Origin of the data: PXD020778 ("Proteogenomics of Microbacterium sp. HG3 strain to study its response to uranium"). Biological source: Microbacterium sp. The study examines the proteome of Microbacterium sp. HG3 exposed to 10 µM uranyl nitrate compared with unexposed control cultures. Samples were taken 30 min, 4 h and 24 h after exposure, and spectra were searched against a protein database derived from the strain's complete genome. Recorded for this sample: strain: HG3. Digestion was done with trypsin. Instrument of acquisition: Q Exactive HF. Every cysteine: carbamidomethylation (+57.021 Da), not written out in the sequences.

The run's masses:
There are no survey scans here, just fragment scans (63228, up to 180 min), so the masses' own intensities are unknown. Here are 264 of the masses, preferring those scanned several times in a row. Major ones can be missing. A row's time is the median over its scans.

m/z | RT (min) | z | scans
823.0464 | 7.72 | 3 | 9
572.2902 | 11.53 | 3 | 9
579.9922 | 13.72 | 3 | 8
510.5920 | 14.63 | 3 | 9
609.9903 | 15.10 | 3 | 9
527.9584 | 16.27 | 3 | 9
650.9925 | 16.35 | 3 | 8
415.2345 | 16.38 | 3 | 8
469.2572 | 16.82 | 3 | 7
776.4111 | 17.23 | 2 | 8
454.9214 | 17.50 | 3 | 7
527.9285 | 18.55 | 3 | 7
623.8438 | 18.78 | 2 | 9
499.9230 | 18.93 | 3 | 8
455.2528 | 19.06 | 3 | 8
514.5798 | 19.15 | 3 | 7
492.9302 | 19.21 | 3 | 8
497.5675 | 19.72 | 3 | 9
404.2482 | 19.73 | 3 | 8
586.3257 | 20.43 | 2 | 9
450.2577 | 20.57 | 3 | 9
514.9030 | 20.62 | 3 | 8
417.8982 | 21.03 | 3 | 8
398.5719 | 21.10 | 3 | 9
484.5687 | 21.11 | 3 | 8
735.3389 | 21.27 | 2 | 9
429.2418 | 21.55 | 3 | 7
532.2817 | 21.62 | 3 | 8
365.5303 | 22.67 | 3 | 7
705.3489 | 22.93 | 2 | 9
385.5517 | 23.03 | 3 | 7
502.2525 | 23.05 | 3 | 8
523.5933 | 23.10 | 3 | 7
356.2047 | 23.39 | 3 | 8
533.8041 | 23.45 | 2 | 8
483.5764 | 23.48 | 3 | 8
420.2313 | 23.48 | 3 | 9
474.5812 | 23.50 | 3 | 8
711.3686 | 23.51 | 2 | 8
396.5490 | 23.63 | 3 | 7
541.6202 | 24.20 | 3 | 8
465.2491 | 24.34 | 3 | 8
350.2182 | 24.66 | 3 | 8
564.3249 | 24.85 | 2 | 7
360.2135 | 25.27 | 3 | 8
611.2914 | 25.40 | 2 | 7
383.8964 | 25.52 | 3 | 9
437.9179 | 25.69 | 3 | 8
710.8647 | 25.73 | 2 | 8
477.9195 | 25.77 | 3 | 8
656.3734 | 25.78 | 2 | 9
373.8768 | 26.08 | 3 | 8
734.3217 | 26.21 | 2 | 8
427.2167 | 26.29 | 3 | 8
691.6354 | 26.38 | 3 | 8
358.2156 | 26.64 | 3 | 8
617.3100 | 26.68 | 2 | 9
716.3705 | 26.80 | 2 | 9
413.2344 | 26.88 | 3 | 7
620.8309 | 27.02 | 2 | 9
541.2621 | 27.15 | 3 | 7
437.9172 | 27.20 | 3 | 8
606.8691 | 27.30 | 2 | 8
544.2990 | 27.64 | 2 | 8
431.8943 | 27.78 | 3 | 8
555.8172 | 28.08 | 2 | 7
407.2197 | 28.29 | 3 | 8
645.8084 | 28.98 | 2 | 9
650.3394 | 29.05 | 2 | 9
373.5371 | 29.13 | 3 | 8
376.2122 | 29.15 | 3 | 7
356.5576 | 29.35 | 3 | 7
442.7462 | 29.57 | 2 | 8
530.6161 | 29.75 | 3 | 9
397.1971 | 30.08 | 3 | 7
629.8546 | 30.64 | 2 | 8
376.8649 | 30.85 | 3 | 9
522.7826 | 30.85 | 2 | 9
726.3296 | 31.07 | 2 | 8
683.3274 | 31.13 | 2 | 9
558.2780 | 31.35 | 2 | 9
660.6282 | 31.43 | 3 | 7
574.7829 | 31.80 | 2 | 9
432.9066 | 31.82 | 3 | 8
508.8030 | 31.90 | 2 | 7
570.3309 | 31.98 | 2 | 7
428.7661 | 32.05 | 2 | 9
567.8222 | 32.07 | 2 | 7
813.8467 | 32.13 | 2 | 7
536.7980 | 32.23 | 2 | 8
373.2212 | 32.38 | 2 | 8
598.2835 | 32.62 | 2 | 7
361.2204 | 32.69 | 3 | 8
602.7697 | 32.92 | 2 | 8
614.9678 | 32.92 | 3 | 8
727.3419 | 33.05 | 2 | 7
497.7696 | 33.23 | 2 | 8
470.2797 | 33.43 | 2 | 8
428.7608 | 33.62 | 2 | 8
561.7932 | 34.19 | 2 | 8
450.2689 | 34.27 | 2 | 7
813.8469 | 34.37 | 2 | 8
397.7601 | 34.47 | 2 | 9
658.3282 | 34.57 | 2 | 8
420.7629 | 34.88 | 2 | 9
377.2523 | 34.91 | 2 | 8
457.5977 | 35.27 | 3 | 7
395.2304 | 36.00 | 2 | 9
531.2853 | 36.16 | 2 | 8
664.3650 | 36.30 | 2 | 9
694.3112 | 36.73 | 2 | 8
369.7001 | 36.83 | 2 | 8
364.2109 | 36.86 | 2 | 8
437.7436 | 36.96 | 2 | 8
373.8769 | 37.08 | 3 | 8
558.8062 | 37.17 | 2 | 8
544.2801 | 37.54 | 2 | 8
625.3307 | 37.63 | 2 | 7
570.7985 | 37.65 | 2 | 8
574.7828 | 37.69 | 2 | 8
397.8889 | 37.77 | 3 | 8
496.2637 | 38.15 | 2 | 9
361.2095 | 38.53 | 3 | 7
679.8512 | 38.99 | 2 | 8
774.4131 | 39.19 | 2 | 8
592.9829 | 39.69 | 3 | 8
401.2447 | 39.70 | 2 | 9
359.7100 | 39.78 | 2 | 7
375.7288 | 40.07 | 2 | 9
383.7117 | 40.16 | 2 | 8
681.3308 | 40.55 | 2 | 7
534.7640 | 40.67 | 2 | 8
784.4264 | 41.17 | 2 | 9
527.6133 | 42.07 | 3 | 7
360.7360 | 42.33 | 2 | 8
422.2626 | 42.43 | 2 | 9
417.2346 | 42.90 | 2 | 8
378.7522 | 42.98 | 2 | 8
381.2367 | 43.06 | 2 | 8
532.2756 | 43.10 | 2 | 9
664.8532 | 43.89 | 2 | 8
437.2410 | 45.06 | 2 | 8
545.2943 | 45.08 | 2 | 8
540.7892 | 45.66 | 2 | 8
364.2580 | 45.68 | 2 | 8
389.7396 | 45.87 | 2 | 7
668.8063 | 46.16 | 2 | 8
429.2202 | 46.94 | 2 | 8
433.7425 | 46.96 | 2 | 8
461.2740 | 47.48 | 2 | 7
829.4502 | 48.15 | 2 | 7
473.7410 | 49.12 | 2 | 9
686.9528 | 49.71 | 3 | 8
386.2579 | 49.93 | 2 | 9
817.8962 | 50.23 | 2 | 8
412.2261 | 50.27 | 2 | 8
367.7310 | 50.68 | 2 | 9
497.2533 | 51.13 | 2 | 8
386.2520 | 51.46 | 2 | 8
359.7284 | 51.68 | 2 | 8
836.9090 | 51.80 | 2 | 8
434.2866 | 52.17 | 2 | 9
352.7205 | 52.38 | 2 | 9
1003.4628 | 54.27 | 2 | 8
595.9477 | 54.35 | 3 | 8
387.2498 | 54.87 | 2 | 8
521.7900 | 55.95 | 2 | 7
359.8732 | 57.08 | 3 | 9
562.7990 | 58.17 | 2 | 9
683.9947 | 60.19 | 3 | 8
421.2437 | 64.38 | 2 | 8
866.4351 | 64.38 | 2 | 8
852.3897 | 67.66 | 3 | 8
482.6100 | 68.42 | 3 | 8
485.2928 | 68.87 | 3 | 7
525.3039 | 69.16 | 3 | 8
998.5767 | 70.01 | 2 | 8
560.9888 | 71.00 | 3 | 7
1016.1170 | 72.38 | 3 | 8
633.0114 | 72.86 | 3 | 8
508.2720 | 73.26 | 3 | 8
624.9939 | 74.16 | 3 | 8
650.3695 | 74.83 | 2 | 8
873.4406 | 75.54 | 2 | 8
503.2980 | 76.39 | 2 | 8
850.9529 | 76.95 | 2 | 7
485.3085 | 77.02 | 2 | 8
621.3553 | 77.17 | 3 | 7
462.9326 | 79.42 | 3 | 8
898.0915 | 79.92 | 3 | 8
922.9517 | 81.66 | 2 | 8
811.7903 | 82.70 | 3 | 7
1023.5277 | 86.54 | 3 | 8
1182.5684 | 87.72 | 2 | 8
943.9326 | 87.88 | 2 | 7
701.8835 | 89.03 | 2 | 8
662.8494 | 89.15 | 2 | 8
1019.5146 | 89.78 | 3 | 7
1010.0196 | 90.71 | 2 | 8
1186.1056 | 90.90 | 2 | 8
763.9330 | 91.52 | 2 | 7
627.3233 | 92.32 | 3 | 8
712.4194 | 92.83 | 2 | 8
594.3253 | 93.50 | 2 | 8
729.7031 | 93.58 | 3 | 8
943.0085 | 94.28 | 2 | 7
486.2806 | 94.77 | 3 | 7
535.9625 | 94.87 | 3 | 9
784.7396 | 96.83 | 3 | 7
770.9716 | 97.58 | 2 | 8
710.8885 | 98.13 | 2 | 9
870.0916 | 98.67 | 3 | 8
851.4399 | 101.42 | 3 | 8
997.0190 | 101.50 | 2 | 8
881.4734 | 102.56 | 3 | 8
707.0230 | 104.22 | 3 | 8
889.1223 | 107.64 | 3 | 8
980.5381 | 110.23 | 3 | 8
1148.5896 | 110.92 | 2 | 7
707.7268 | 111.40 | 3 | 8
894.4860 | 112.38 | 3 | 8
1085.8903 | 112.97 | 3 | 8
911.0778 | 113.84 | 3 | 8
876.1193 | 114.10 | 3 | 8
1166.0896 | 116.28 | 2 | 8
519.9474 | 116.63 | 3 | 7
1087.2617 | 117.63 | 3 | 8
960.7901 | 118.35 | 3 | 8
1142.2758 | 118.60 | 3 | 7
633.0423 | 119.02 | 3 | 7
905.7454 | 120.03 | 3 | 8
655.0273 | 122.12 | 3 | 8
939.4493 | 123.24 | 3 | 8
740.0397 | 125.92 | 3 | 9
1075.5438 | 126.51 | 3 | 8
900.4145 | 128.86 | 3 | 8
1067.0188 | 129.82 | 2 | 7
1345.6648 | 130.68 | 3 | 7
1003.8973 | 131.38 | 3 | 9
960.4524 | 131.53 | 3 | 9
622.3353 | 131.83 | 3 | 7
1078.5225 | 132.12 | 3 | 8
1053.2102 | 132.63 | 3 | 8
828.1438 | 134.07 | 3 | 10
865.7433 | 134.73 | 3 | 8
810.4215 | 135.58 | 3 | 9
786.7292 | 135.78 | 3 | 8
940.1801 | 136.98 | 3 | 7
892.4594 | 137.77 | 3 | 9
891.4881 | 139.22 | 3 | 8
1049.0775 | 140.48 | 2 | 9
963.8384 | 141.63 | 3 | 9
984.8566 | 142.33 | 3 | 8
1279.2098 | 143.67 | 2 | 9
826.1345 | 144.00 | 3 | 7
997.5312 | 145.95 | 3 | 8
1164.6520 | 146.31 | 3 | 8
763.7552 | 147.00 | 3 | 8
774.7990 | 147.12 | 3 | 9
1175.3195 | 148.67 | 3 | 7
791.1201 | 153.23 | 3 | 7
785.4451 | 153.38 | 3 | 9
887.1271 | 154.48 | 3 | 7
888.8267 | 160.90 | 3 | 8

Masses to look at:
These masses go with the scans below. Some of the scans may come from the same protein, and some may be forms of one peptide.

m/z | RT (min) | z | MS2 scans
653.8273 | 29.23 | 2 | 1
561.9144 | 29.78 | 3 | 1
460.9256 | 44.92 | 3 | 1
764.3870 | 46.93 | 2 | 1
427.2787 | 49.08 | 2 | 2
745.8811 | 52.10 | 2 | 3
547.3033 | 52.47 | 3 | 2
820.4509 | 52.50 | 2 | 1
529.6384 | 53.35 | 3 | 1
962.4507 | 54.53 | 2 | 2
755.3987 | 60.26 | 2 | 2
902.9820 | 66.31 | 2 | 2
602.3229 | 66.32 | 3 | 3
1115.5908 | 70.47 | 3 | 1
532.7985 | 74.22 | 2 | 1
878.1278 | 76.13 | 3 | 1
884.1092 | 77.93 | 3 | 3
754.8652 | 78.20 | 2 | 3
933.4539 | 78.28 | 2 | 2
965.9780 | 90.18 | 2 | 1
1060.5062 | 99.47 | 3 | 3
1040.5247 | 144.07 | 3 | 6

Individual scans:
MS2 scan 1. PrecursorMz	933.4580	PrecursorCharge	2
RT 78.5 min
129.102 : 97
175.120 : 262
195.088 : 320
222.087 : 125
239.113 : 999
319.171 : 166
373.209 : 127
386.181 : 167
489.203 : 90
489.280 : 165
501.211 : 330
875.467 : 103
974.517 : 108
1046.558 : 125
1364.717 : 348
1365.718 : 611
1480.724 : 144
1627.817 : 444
Annotation: no assignments
Call: not identified

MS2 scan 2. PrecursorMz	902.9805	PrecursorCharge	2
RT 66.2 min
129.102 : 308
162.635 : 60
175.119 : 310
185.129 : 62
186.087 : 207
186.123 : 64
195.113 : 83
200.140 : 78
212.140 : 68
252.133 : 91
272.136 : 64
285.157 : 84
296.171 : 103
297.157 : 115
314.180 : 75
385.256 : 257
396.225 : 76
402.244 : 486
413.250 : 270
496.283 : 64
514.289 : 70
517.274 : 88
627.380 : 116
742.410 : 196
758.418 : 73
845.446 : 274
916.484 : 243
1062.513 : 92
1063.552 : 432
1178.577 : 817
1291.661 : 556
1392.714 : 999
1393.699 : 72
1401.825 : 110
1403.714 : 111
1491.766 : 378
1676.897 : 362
Annotation: 175.119 is y1 +R; 402.244 is y3 +LN; 517.274 is y4 +D; 758.418 is y6 +IQ; 845.446 is y7 +S; 916.484 is y8 +A; 1063.552 is y9 +F; 1178.577 is y10 +D; 1291.661 is y11 +I; 1392.714 is y12 +T; 1491.766 is y13 +V; 186.123 is b2 +KG; 314.180 is b3 +Q; 413.250 is b4 +V; 627.380 is b6 +TI; 742.410 is b7 +D; 1403.714 is b13; 272.136 is y2-NH3; 296.171 is b3-H2O; 297.157 is b3-NH3; 396.225 is b4-NH3; 496.283 is b5-H2O; 385.256 is a4; 186.087 is int. GQ; 285.157 is int. GQV
Call: KGQVTIDFASIQDLNR
Match confidence: 0.99
From: ParB/RepB/Spo0J family partition protein (PWF71_17575, A0AAJ5VB99, Microbacterium maritypicum)

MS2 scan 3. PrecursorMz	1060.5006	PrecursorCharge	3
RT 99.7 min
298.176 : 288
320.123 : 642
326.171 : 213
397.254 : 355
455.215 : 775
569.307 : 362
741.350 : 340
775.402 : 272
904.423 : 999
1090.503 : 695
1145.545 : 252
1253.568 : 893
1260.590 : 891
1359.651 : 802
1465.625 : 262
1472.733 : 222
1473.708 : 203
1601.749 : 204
Annotation: 397.254 is y3 +HLK; 569.307 is y5 +GD; 741.350 is y7 +GD; 904.423 is y8 +Y; 1145.545 is y10 +IQ; 1260.590 is y11 +D; 1359.651 is y12 +V; 1472.733 is y13 +I; 1601.749 is y14 +E; 320.123 is b3 +DGF; 775.402 is b7; 1090.503 is b10 +EAD; 1253.568 is b11 +Y; 1465.625 is b13 +PD; 326.171 is int. PDI; 455.215 is int. PDIE
Call: DGFVDKIEADYPDIEIVDIQYGDGDHLK
Match confidence: 0.90

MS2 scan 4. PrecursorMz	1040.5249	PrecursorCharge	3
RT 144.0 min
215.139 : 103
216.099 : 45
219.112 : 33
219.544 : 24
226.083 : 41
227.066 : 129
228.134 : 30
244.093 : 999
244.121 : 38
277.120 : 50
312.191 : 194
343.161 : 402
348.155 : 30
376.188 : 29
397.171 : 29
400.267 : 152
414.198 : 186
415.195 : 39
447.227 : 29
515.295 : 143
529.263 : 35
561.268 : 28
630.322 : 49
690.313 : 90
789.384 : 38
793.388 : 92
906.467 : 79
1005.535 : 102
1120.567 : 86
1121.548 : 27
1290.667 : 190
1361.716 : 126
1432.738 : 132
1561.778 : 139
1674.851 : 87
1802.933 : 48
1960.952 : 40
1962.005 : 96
Annotation: 400.267 is y3 +RPK; 515.295 is y4 +D; 630.322 is y5 +D; 793.388 is y6 +Y; 906.467 is y7 +L; 1005.535 is y8 +V; 1120.567 is y9 +D; 1290.667 is y11 +GL; 1361.716 is y12 +A; 1432.738 is y13 +A; 1561.778 is y14 +E; 1674.851 is y15 +L; 1802.933 is y16 +Q; 244.093 is b2 +DQ; 343.161 is b3 +V; 414.198 is b4 +A; 561.268 is b5 +F; 690.313 is b6 +E; 789.384 is b7 +V; 226.083 is b2-H2O; 227.066 is b2-NH3; 397.171 is b4-NH3; 216.099 is a2; 219.112 is int. AF; 228.134 is int. QV; 277.120 is int. FE; 348.155 is int. AFE; 376.188 is int. FEV; 447.227 is int. VAFE
Call: DQVAFEVAEGISAQLEAAGLDVLYDDRPK
Match confidence: 0.50
Next best: DQVAFEVAEGLSAQLEAAGLDVLYDDRPK (confidence 0.50)
I/L variants: identical fragment masses.

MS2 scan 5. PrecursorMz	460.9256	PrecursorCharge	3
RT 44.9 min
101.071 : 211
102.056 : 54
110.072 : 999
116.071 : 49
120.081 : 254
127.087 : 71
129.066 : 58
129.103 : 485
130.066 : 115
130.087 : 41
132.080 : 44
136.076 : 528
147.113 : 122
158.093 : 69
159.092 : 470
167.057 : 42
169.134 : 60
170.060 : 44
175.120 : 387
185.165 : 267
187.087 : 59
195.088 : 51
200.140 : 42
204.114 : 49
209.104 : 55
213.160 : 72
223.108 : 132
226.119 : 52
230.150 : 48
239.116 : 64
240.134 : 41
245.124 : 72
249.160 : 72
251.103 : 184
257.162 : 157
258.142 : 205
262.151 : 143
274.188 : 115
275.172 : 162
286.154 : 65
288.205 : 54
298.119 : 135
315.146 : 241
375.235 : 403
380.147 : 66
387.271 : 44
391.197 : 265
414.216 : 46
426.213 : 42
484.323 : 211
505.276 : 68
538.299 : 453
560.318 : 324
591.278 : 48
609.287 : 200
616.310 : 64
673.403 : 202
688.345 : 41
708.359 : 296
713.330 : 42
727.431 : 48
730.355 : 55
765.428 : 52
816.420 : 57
Annotation: 147.113 is y1 +K; 275.172 is y2 +Q; 560.318 is y4 +VW; 673.403 is y5 +L; 230.150 is b2 +TK; 159.092 is b3²⁺ +S; 609.287 is b5 +YE; 708.359 is b6 +V; 129.103 is y1-H2O; 130.087 is y1-NH3; 257.162 is y2-H2O; 258.142 is y2-NH3; 591.278 is b5-H2O; 380.147 is int. SYE; 414.216 is int. VWQ; 101.071 is Imm-Q; 102.056 is Imm-E; 136.076 is Imm-Y
Call: TKSYEVLVWQK
Match confidence: 0.90

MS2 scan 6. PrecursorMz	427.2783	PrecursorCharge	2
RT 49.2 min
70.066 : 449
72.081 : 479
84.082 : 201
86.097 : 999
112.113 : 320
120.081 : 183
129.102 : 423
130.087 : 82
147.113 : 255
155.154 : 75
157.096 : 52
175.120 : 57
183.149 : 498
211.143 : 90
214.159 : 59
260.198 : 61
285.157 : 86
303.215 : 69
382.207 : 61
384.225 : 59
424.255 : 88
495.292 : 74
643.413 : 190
Annotation: 147.113 is y1 +K; 260.198 is y2 +L; 285.157 is b3 +QVG; 384.225 is b4 +V; 129.102 is y1-H2O; 130.087 is y1-NH3; 157.096 is int. VG; 183.149 is int. PI-CO; 211.143 is int. PI; 70.066 is Imm-P; 72.081 is Imm-V; 84.082 is Imm-K-NH3; 86.097 is Imm-L/I
Call: QVGVPILK
Match confidence: 0.65
From: Xylose transport system permease protein XylH (NS220_09925, A0A147EWM9, Microbacterium testaceum), if the peptide is right

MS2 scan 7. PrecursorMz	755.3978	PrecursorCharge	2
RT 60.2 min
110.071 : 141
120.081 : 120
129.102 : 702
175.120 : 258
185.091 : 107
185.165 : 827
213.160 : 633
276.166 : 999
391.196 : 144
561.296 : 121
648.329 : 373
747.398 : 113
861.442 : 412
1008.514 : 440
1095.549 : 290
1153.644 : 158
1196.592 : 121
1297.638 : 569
Annotation: 175.120 is y1 +R; 276.166 is y2 +T; 391.196 is y3 +D; 561.296 is y5 +GI; 648.329 is y6 +S; 747.398 is y7 +V; 861.442 is y8 +N; 1008.514 is y9 +F; 1095.549 is y10 +S; 1196.592 is y11 +T; 1297.638 is y12 +T; 213.160 is b2 +IV; 185.165 is a2; 120.081 is Imm-F
Call: IVTTSFNVSGIDTR
Match confidence: 0.99
From: Type III polyketide synthase (NMQ05_07035, A0ACD4B9F7, Microbacterium maritypicum)

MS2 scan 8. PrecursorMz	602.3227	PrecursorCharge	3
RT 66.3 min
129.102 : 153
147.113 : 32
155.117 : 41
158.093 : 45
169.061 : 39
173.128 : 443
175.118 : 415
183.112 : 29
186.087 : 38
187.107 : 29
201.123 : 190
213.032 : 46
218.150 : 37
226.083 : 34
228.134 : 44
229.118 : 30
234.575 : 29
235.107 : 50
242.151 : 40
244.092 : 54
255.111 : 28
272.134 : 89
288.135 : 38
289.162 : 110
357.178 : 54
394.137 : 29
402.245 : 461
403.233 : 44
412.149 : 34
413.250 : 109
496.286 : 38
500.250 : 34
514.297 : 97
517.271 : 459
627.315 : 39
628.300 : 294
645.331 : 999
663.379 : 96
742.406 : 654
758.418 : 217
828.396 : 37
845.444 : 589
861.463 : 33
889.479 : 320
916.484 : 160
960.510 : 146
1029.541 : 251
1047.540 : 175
The same neutral mass as scan 2, in a different charge state and at about the same time. Shared peaks include scan 2's b4, b7, y1, y3, y4, y6, y7 and y8.
Annotation: 175.118 is y1 +R; 289.162 is y2 +N; 402.245 is y3 +L; 517.271 is y4 +D; 645.331 is y5 +Q; 758.418 is y6 +I; 845.444 is y7 +S; 916.484 is y8 +A; 413.250 is b4; 514.297 is b5 +T; 742.406 is b7 +ID; 889.479 is b8 +F; 960.510 is b9 +A; 1047.540 is b10 +S; 158.093 is y1-NH3; 272.134 is y2-NH3; 500.250 is y4-NH3; 627.315 is y5-H2O; 628.300 is y5-NH3; 496.286 is b5-H2O; 1029.541 is b10-H2O; 173.128 is int. VT-CO; 183.112 is int. VT-H2O; 186.087 is int. GQ; 201.123 is int. VT; 228.134 is int. QV; 229.118 is int. ID; 242.151 is int. IQ; 244.092 is int. QD; 357.178 is int. IQD
Call: KGQVTIDFASIQDLNR
Match confidence: 0.99
From: ParB/RepB/Spo0J family partition protein (PWF71_17575, A0AAJ5VB99, Microbacterium maritypicum)

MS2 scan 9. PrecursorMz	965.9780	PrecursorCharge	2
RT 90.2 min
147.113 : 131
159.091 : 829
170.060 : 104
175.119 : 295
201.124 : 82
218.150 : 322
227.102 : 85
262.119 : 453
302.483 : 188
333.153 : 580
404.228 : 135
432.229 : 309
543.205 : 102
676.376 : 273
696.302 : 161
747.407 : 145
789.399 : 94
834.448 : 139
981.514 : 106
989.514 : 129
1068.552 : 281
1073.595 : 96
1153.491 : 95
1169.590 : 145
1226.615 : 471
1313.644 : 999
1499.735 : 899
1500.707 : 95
Annotation: 175.119 is y1 +R; 676.376 is y6; 747.407 is y7 +A; 834.448 is y8 +S; 981.514 is y9 +F; 1068.552 is y10 +S; 1169.590 is y11 +T; 1226.615 is y12 +G; 1313.644 is y13 +S; 1499.735 is y14 +W; 262.119 is b3 +GGF; 333.153 is b4 +A; 432.229 is b5 +V; 404.228 is a5; 159.091 is Imm-W
Call: GGFAVWSGTSFSAPYVAAR
Match confidence: 0.99
From: S8/S53 family peptidase (PWF71_00620, A0AAJ6ANI8, Microbacterium maritypicum)

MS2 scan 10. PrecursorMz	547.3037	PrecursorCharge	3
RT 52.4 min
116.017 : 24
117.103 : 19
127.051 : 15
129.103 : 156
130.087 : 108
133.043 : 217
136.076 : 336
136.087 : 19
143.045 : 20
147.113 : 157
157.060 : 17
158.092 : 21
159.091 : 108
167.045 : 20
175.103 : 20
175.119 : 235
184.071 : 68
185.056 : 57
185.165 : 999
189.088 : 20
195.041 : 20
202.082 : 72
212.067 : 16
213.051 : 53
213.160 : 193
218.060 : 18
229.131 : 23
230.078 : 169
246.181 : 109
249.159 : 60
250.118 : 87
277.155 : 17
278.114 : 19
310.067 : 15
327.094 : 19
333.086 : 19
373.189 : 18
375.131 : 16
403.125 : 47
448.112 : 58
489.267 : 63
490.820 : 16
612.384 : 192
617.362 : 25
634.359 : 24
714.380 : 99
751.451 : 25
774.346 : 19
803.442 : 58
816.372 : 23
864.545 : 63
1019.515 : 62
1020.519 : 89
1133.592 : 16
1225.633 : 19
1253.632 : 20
Annotation: 175.119 is y1 +R; 612.384 is y6; 490.820 is y9²⁺ +VLR; 634.359 is y12²⁺ +GDD; 714.380 is y13²⁺ +C; 213.160 is b2 +LV; 373.189 is b3 +C; 158.092 is y1-NH3; 229.131 is y2-NH3; 751.451 is y7-NH3; 864.545 is y8-NH3; 185.165 is a2; 218.060 is int. CG; 333.086 is int. CGD; 448.112 is int. CGDD; 133.043 is Imm-C(cam)
Call: LVCGDDVLRPGVLAR
Match confidence: 0.90
Probably mixed in: NDNYLSEWKNEVK (3+), giving 147.113 is y1; 230.078 is b2; 246.181 is y2; 489.267 is y4; 617.362 is y5; 803.442 is y6; 1019.515 is y8

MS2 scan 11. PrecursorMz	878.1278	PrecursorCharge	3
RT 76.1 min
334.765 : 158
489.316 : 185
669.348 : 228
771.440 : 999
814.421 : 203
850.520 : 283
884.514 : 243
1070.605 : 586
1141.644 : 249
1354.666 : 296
Annotation: 771.440 is y7; 1070.605 is y9 +WL; 1141.644 is y10 +A; 850.520 is b8
Call: RPVVAVLDTGCGEHAWLPADIVTR
Match confidence: 0.90
From: S8/S53 family peptidase (PWF71_00620, A0AAJ6ANI8, Microbacterium maritypicum)

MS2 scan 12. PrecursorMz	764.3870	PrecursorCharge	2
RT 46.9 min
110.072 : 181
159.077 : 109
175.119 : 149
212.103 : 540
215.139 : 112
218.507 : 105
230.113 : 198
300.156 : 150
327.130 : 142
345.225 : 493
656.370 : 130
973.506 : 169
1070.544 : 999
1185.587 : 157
Annotation: 175.119 is y1 +R; 345.225 is y3 +GI; 656.370 is y6 +PVD; 973.506 is y9 +STE; 1070.544 is y10 +P; 1185.587 is y11 +D; 159.077 is b2 +GT; 230.113 is b3 +A; 212.103 is b3-H2O; 300.156 is int. ALD
Call: GTALDPSTEPVDGIR
Match confidence: 0.99
From: S8/S53 family peptidase (PWF71_00620, A0AAJ6ANI8, Microbacterium maritypicum)

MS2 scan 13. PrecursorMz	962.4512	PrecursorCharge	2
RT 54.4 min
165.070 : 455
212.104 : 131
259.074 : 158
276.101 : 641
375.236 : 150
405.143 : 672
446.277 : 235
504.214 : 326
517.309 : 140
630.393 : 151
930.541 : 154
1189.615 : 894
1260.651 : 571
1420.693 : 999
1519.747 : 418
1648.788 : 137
Annotation: 375.236 is y3 +SLR; 446.277 is y4 +A; 517.309 is y5 +A; 630.393 is y6 +L; 930.541 is y9 +SNV; 1189.615 is y12 +GSD; 1260.651 is y13 +A; 1420.693 is y14 +C; 1519.747 is y15 +V; 1648.788 is y16 +E; 276.101 is b2 +M[Oxidation]Q; 405.143 is b3 +E; 504.214 is b4 +V; 212.104 is b2-CH4SO; 259.074 is b2-NH3
Call: M[Oxidation]QEVCAGSDSNVLAASLR
Match confidence: 0.99

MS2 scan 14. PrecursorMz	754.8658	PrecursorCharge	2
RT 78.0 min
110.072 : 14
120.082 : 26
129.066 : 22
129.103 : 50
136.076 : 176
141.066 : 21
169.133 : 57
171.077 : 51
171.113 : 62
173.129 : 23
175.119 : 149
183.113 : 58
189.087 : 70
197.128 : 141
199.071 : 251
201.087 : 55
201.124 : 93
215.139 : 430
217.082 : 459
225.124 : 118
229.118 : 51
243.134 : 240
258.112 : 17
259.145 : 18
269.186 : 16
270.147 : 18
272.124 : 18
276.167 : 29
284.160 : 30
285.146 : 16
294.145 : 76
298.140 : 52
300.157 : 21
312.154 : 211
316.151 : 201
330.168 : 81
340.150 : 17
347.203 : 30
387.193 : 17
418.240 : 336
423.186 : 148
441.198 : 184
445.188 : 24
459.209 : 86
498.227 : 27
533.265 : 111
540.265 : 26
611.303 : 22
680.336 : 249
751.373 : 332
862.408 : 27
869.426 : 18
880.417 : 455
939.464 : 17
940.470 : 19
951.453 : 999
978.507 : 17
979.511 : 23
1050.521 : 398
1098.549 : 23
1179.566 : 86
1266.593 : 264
Annotation: 175.119 is y1 +R; 276.167 is y2 +T; 347.203 is y3 +A; 418.240 is y4 +A; 533.265 is y5 +D; 680.336 is y6 +F; 751.373 is y7 +A; 880.417 is y8 +E; 951.453 is y9 +A; 1050.521 is y10 +V; 1179.566 is y11 +E; 1266.593 is y12 +S; 243.134 is b2 +EL; 330.168 is b3 +S; 459.209 is b4 +E; 862.408 is y8-H2O; 225.124 is b2-H2O; 312.154 is b3-H2O; 441.198 is b4-H2O; 540.265 is b5-H2O; 611.303 is b6-H2O; 215.139 is a2; 171.113 is int. VA; 173.129 is int. LS-CO; 183.113 is int. LS-H2O; 189.087 is int. SE-CO; 199.071 is int. SE-H2O; 201.087 is int. AE; 201.124 is int. LS; 217.082 is int. SE; 229.118 is int. EV; 272.124 is int. AEA; 298.140 is int. SEV-H2O; 300.157 is int. EVA; 316.151 is int. SEV; 120.082 is Imm-F
Call: ELSEVAEAFDAATR
Match confidence: 0.99
From: biotin carboxylase (MLI01_15450, A0A4Y4B8A4, Microbacterium maritypicum)

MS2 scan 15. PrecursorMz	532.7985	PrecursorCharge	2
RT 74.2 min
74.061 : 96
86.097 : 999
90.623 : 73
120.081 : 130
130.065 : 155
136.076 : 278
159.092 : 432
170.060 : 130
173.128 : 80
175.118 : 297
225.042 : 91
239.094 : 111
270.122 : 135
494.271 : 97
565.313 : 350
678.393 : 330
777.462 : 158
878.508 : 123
Annotation: 175.118 is y1 +R; 494.271 is y4 +TAF; 565.313 is y5 +A; 678.393 is y6 +L; 777.462 is y7 +V; 878.508 is y8 +T; 270.122 is b2-H2O; 74.061 is Imm-T; 86.097 is Imm-L/I; 120.081 is Imm-F; 159.092 is Imm-W
Call: WTVLATAFR
Match confidence: 0.99

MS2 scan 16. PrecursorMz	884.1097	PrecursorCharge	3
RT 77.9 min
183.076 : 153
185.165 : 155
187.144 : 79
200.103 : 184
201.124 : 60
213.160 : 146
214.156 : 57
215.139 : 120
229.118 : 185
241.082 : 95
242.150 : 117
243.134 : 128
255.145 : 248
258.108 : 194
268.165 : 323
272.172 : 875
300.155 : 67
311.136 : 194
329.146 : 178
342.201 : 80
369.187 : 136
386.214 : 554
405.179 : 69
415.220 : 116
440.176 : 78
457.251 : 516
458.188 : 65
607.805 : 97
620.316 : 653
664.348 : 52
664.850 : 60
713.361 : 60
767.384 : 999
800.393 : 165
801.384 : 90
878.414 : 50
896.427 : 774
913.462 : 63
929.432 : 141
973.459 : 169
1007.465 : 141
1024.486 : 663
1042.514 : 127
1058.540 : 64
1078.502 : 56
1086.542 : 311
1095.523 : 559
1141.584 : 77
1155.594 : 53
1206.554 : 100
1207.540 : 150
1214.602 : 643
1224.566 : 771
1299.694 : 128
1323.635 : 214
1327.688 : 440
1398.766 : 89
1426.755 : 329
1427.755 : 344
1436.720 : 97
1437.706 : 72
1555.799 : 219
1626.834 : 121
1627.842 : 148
Annotation: 272.172 is y2 +PR; 386.214 is y3 +N; 457.251 is y4 +A; 620.316 is y5 +Y; 767.384 is y6 +F; 896.427 is y7 +E; 1024.486 is y8 +Q; 1095.523 is y9 +A; 1224.566 is y10 +E; 1323.635 is y11 +V; 1436.720 is y12 +L; 415.220 is b4; 973.459 is b9; 1086.542 is b10 +L; 1214.602 is b11 +Q; 607.805 is b11²⁺; 1327.688 is b12 +L; 664.348 is b12²⁺; 1426.755 is b13 +V; 1555.799 is b14 +E; 1626.834 is b15 +A; 255.145 is y2-NH3; 369.187 is y3-NH3; 878.414 is y7-H2O; 1007.465 is y8-NH3; 1078.502 is y9-NH3; 1206.554 is y10-H2O; 1207.540 is y10-NH3; 268.165 is b3-H2O; 1299.694 is a12; 1398.766 is a13; 185.165 is int. LV-CO; 187.144 is int. TL-CO; 200.103 is int. AQ; 201.124 is int. VE-CO; 213.160 is int. LV; 214.156 is int. LQ-CO; 215.139 is int. TL; 229.118 is int. VE; 242.150 is int. LQ; 243.134 is int. LE; 258.108 is int. QE; 300.155 is int. VEA; 311.136 is int. EAQ-H2O; 329.146 is int. EAQ; 342.201 is int. LVE; 405.179 is int. QEF; 458.188 is int. EAQE; 664.850 is b12²⁺ iso1; 1427.755 is b13 iso1; 1627.842 is b15 iso1
Call: ATLESGERELQLVEAQEFYANPR
Match confidence: 0.99

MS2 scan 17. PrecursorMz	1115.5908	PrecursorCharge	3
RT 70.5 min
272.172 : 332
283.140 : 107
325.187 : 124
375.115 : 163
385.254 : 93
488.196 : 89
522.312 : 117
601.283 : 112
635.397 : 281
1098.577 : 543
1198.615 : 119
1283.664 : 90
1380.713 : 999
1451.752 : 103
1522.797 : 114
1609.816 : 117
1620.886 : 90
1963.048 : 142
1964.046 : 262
Annotation: 272.172 is y2 +PR; 385.254 is y3 +L; 522.312 is y4 +H; 635.397 is y5 +L; 1098.577 is y9; 1283.664 is y11 +GQ; 1380.713 is y12 +P; 1609.816 is y14 +TQ; 375.115 is b4; 488.196 is b5 +I; 601.283 is b6 +L; 1963.048 is b19; 283.140 is int. QPG; 325.187 is int. PGVA; 1964.046 is b19 iso1
Call: DSGDILLERPTPGVAVLTQPGQPNHDLHLPR via the M+2 peak
Match confidence: 0.90

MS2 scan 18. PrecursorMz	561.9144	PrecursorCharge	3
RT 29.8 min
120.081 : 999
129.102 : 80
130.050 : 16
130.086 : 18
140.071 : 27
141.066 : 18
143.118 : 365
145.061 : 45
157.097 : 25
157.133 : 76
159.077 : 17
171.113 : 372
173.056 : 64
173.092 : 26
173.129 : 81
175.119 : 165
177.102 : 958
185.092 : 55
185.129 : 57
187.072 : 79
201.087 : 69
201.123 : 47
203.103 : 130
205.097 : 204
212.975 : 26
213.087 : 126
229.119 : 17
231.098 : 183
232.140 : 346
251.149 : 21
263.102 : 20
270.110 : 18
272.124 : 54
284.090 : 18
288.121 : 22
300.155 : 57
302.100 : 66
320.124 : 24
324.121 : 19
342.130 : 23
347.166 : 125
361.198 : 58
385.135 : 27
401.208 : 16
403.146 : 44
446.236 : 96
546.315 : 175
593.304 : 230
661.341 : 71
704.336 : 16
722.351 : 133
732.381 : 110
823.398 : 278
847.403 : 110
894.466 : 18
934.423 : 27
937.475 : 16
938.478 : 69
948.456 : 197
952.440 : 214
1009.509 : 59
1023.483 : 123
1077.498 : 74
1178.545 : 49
Annotation: 175.119 is y1 +R; 361.198 is y2 +W; 546.315 is y4 +GK; 661.341 is y5 +D; 732.381 is y6 +A; 847.403 is y7 +D; 948.456 is y8 +T; 1077.498 is y9 +E; 1178.545 is y10 +T; 205.097 is b2 +GF; 320.124 is b3 +D; 177.102 is a2; 145.061 is int. DG-CO; 159.077 is int. GE-CO; 173.056 is int. DG; 187.072 is int. GE; 203.103 is int. ET-CO; 213.087 is int. ET-H2O; 231.098 is int. ET; 263.102 is int. FD; 270.110 is int. GET-H2O; 284.090 is int. DGE-H2O; 288.121 is int. GET; 302.100 is int. DGE; 403.146 is int. DGET; 120.081 is Imm-F
Call: GFDGETETDADGKWR
Match confidence: 0.99

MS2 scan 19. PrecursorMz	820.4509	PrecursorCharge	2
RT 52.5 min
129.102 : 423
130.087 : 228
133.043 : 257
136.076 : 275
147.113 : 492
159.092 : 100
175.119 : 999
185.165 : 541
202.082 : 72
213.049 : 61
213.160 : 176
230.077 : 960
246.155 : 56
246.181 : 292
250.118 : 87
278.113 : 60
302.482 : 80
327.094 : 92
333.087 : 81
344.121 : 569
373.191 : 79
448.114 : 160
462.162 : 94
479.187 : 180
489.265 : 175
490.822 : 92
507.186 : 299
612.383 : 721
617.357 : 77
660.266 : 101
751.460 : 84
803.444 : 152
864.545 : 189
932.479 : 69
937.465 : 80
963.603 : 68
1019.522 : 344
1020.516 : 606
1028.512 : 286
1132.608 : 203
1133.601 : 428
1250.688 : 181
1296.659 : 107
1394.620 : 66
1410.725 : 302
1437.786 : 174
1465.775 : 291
The same neutral mass as scan 10, at another charge and at about the same time. Shared peaks include that scan's b2, b3, y1, y6 and y9²⁺.
Annotation: 175.119 is y1 +R; 246.155 is y2 +A; 612.383 is y6; 490.822 is y9²⁺ +VLR; 213.160 is b2 +LV; 373.191 is b3 +C; 660.266 is b6 +GDD; 1028.512 is b9 +VLR; 1465.775 is b14; 751.460 is y7-NH3; 864.545 is y8-NH3; 963.603 is y9-NH3; 1250.688 is y12-NH3; 1410.725 is y13-NH3; 185.165 is a2; 1437.786 is a14; 333.087 is int. CGD; 448.114 is int. CGDD; 133.043 is Imm-C(cam)
Call: LVCGDDVLRPGVLAR
Match confidence: 0.90
Probably mixed in: NDNYLSEWKNEVK (2+), giving 147.113 is y1; 230.077 is b2; 246.181 is y2; 344.121 is b3; 489.265 is y4; 507.186 is b4; 803.444 is y6; 932.479 is y7; 1019.522 is y8

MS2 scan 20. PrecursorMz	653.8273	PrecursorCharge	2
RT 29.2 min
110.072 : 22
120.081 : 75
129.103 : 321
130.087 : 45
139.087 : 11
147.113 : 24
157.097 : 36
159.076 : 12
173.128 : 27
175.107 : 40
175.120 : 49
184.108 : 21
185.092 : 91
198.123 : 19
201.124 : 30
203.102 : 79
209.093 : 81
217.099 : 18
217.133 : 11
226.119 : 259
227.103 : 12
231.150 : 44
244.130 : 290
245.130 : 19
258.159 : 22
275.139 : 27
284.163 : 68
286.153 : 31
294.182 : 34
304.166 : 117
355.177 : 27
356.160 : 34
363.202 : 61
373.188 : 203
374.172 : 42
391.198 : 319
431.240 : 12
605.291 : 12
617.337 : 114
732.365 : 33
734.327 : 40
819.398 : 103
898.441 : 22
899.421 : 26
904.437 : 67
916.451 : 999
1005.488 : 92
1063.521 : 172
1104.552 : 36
Annotation: 175.120 is y1 +R; 617.337 is y5; 732.365 is y6 +D; 819.398 is y7 +S; 916.451 is y8 +P; 1063.521 is y9 +F; 244.130 is b2 +DK; 391.198 is b3 +F; 286.153 is y2-NH3; 898.441 is y8-H2O; 899.421 is y8-NH3; 226.119 is b2-H2O; 227.103 is b2-NH3; 373.188 is b3-H2O; 374.172 is b3-NH3; 363.202 is a3; 157.097 is int. PS-CO; 185.092 is int. PS; 217.133 is int. FP-CO; 245.130 is int. FP; 120.081 is Imm-F
Call: DKFPSDTNVQR
Match confidence: 0.99

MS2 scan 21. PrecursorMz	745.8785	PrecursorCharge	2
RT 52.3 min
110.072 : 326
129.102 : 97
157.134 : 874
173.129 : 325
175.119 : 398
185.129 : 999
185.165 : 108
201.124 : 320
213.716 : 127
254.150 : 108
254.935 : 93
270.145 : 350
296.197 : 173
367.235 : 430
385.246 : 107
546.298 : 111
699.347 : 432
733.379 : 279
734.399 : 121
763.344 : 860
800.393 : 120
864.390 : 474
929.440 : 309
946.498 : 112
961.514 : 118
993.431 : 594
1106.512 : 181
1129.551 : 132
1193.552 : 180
Annotation: 175.119 is y1 +R; 763.344 is y6; 864.390 is y7 +T; 993.431 is y8 +E; 1106.512 is y9 +L; 1193.552 is y10 +S; 185.129 is b2 +AI; 385.246 is b4 +LS; 699.347 is y6-CH4SO; 800.393 is y7-CH4SO; 929.440 is y8-CH4SO; 1129.551 is y10-CH4SO; 367.235 is b4-H2O; 157.134 is a2; 173.129 is int. LS-CO; 201.124 is int. LS
Call: AILSLETPESM[Oxidation]QR
Match confidence: 0.99
From: ParB/RepB/Spo0J family partition protein (PWF71_17575, A0AAJ5VB99, Microbacterium maritypicum)

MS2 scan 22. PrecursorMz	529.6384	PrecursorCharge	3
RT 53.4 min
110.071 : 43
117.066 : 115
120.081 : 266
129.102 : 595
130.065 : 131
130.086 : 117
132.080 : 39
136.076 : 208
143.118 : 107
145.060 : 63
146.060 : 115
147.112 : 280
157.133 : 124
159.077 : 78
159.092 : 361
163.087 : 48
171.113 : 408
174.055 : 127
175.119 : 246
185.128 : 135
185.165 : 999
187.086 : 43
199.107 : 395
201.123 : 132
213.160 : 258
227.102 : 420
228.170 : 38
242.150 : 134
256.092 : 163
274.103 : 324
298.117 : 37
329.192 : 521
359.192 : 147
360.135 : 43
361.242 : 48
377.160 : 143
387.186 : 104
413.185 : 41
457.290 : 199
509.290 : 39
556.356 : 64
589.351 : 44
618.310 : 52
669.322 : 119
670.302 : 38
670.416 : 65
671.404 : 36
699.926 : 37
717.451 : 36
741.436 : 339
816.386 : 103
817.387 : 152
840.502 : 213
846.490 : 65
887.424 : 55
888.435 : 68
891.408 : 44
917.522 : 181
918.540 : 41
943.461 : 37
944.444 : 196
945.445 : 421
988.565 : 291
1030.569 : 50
Annotation: 147.112 is y1 +K; 361.242 is y3 +TL; 589.351 is y5 +LD; 717.451 is y6 +K; 846.490 is y7 +E; 917.522 is y8 +A; 988.565 is y9 +A; 213.160 is b2 +VI; 129.102 is y1-H2O; 130.086 is y1-NH3; 185.165 is a2; 256.092 is int. ASD-H2O; 274.103 is int. ASD; 387.186 is int. IASD
Call: VIASDIAAEKLDTLK
Match confidence: 0.99

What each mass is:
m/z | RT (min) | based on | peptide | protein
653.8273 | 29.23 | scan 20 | DKFPSDTNVQR | -
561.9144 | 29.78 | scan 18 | GFDGETETDADGKWR | -
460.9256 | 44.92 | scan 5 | TKSYEVLVWQK | -
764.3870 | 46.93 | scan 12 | GTALDPSTEPVDGIR | S8/S53 family peptidase (A0AAJ6ANI8)
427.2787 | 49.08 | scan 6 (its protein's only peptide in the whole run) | QVGVPILK (uncertain) | Xylose transport system permease protein XylH (A0A147EWM9), if the peptide is right (rests on one peptide)
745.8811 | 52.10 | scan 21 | AILSLETPESM[Oxidation]QR | ParB/RepB/Spo0J family partition protein (A0AAJ5VB99)
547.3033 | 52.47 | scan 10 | LVCGDDVLRPGVLAR | -
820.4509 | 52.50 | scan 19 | LVCGDDVLRPGVLAR | -
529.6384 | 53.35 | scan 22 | VIASDIAAEKLDTLK | -
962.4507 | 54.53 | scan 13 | M[Oxidation]QEVCAGSDSNVLAASLR | -
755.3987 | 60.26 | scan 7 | IVTTSFNVSGIDTR | Type III polyketide synthase (A0ACD4B9F7)
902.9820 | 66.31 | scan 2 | KGQVTIDFASIQDLNR | ParB/RepB/Spo0J family partition protein (A0AAJ5VB99)
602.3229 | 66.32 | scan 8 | KGQVTIDFASIQDLNR | ParB/RepB/Spo0J family partition protein (A0AAJ5VB99)
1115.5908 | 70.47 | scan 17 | DSGDILLERPTPGVAVLTQPGQPNHDLHLPR via the M+2 peak | -
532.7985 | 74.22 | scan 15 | WTVLATAFR | -
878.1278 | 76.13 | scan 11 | RPVVAVLDTGCGEHAWLPADIVTR | S8/S53 family peptidase (A0AAJ6ANI8)
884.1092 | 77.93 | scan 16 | ATLESGERELQLVEAQEFYANPR | -
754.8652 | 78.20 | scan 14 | ELSEVAEAFDAATR | biotin carboxylase (A0A4Y4B8A4)
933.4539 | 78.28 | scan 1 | unlabelled | -
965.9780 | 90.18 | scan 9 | GGFAVWSGTSFSAPYVAAR | S8/S53 family peptidase (A0AAJ6ANI8)
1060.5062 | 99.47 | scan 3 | DGFVDKIEADYPDIEIVDIQYGDGDHLK | -
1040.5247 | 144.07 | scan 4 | DQVAFEVAEGISAQLEAAGLDVLYDDRPK (I or L uncertain) | -

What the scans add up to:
- Scans 2, 8 and 21: 2 peptides of ParB/RepB/Spo0J family partition protein (PWF71_17575, A0AAJ5VB99, Microbacterium maritypicum). These scans cover residues 219-231 and 294-309 of its 323 residues.
- Scans 9, 11 and 12: 3 peptides of S8/S53 family peptidase (PWF71_00620, A0AAJ6ANI8, Microbacterium maritypicum). These scans cover residues 20-34, 212-235 and 469-487 of its 523 residues.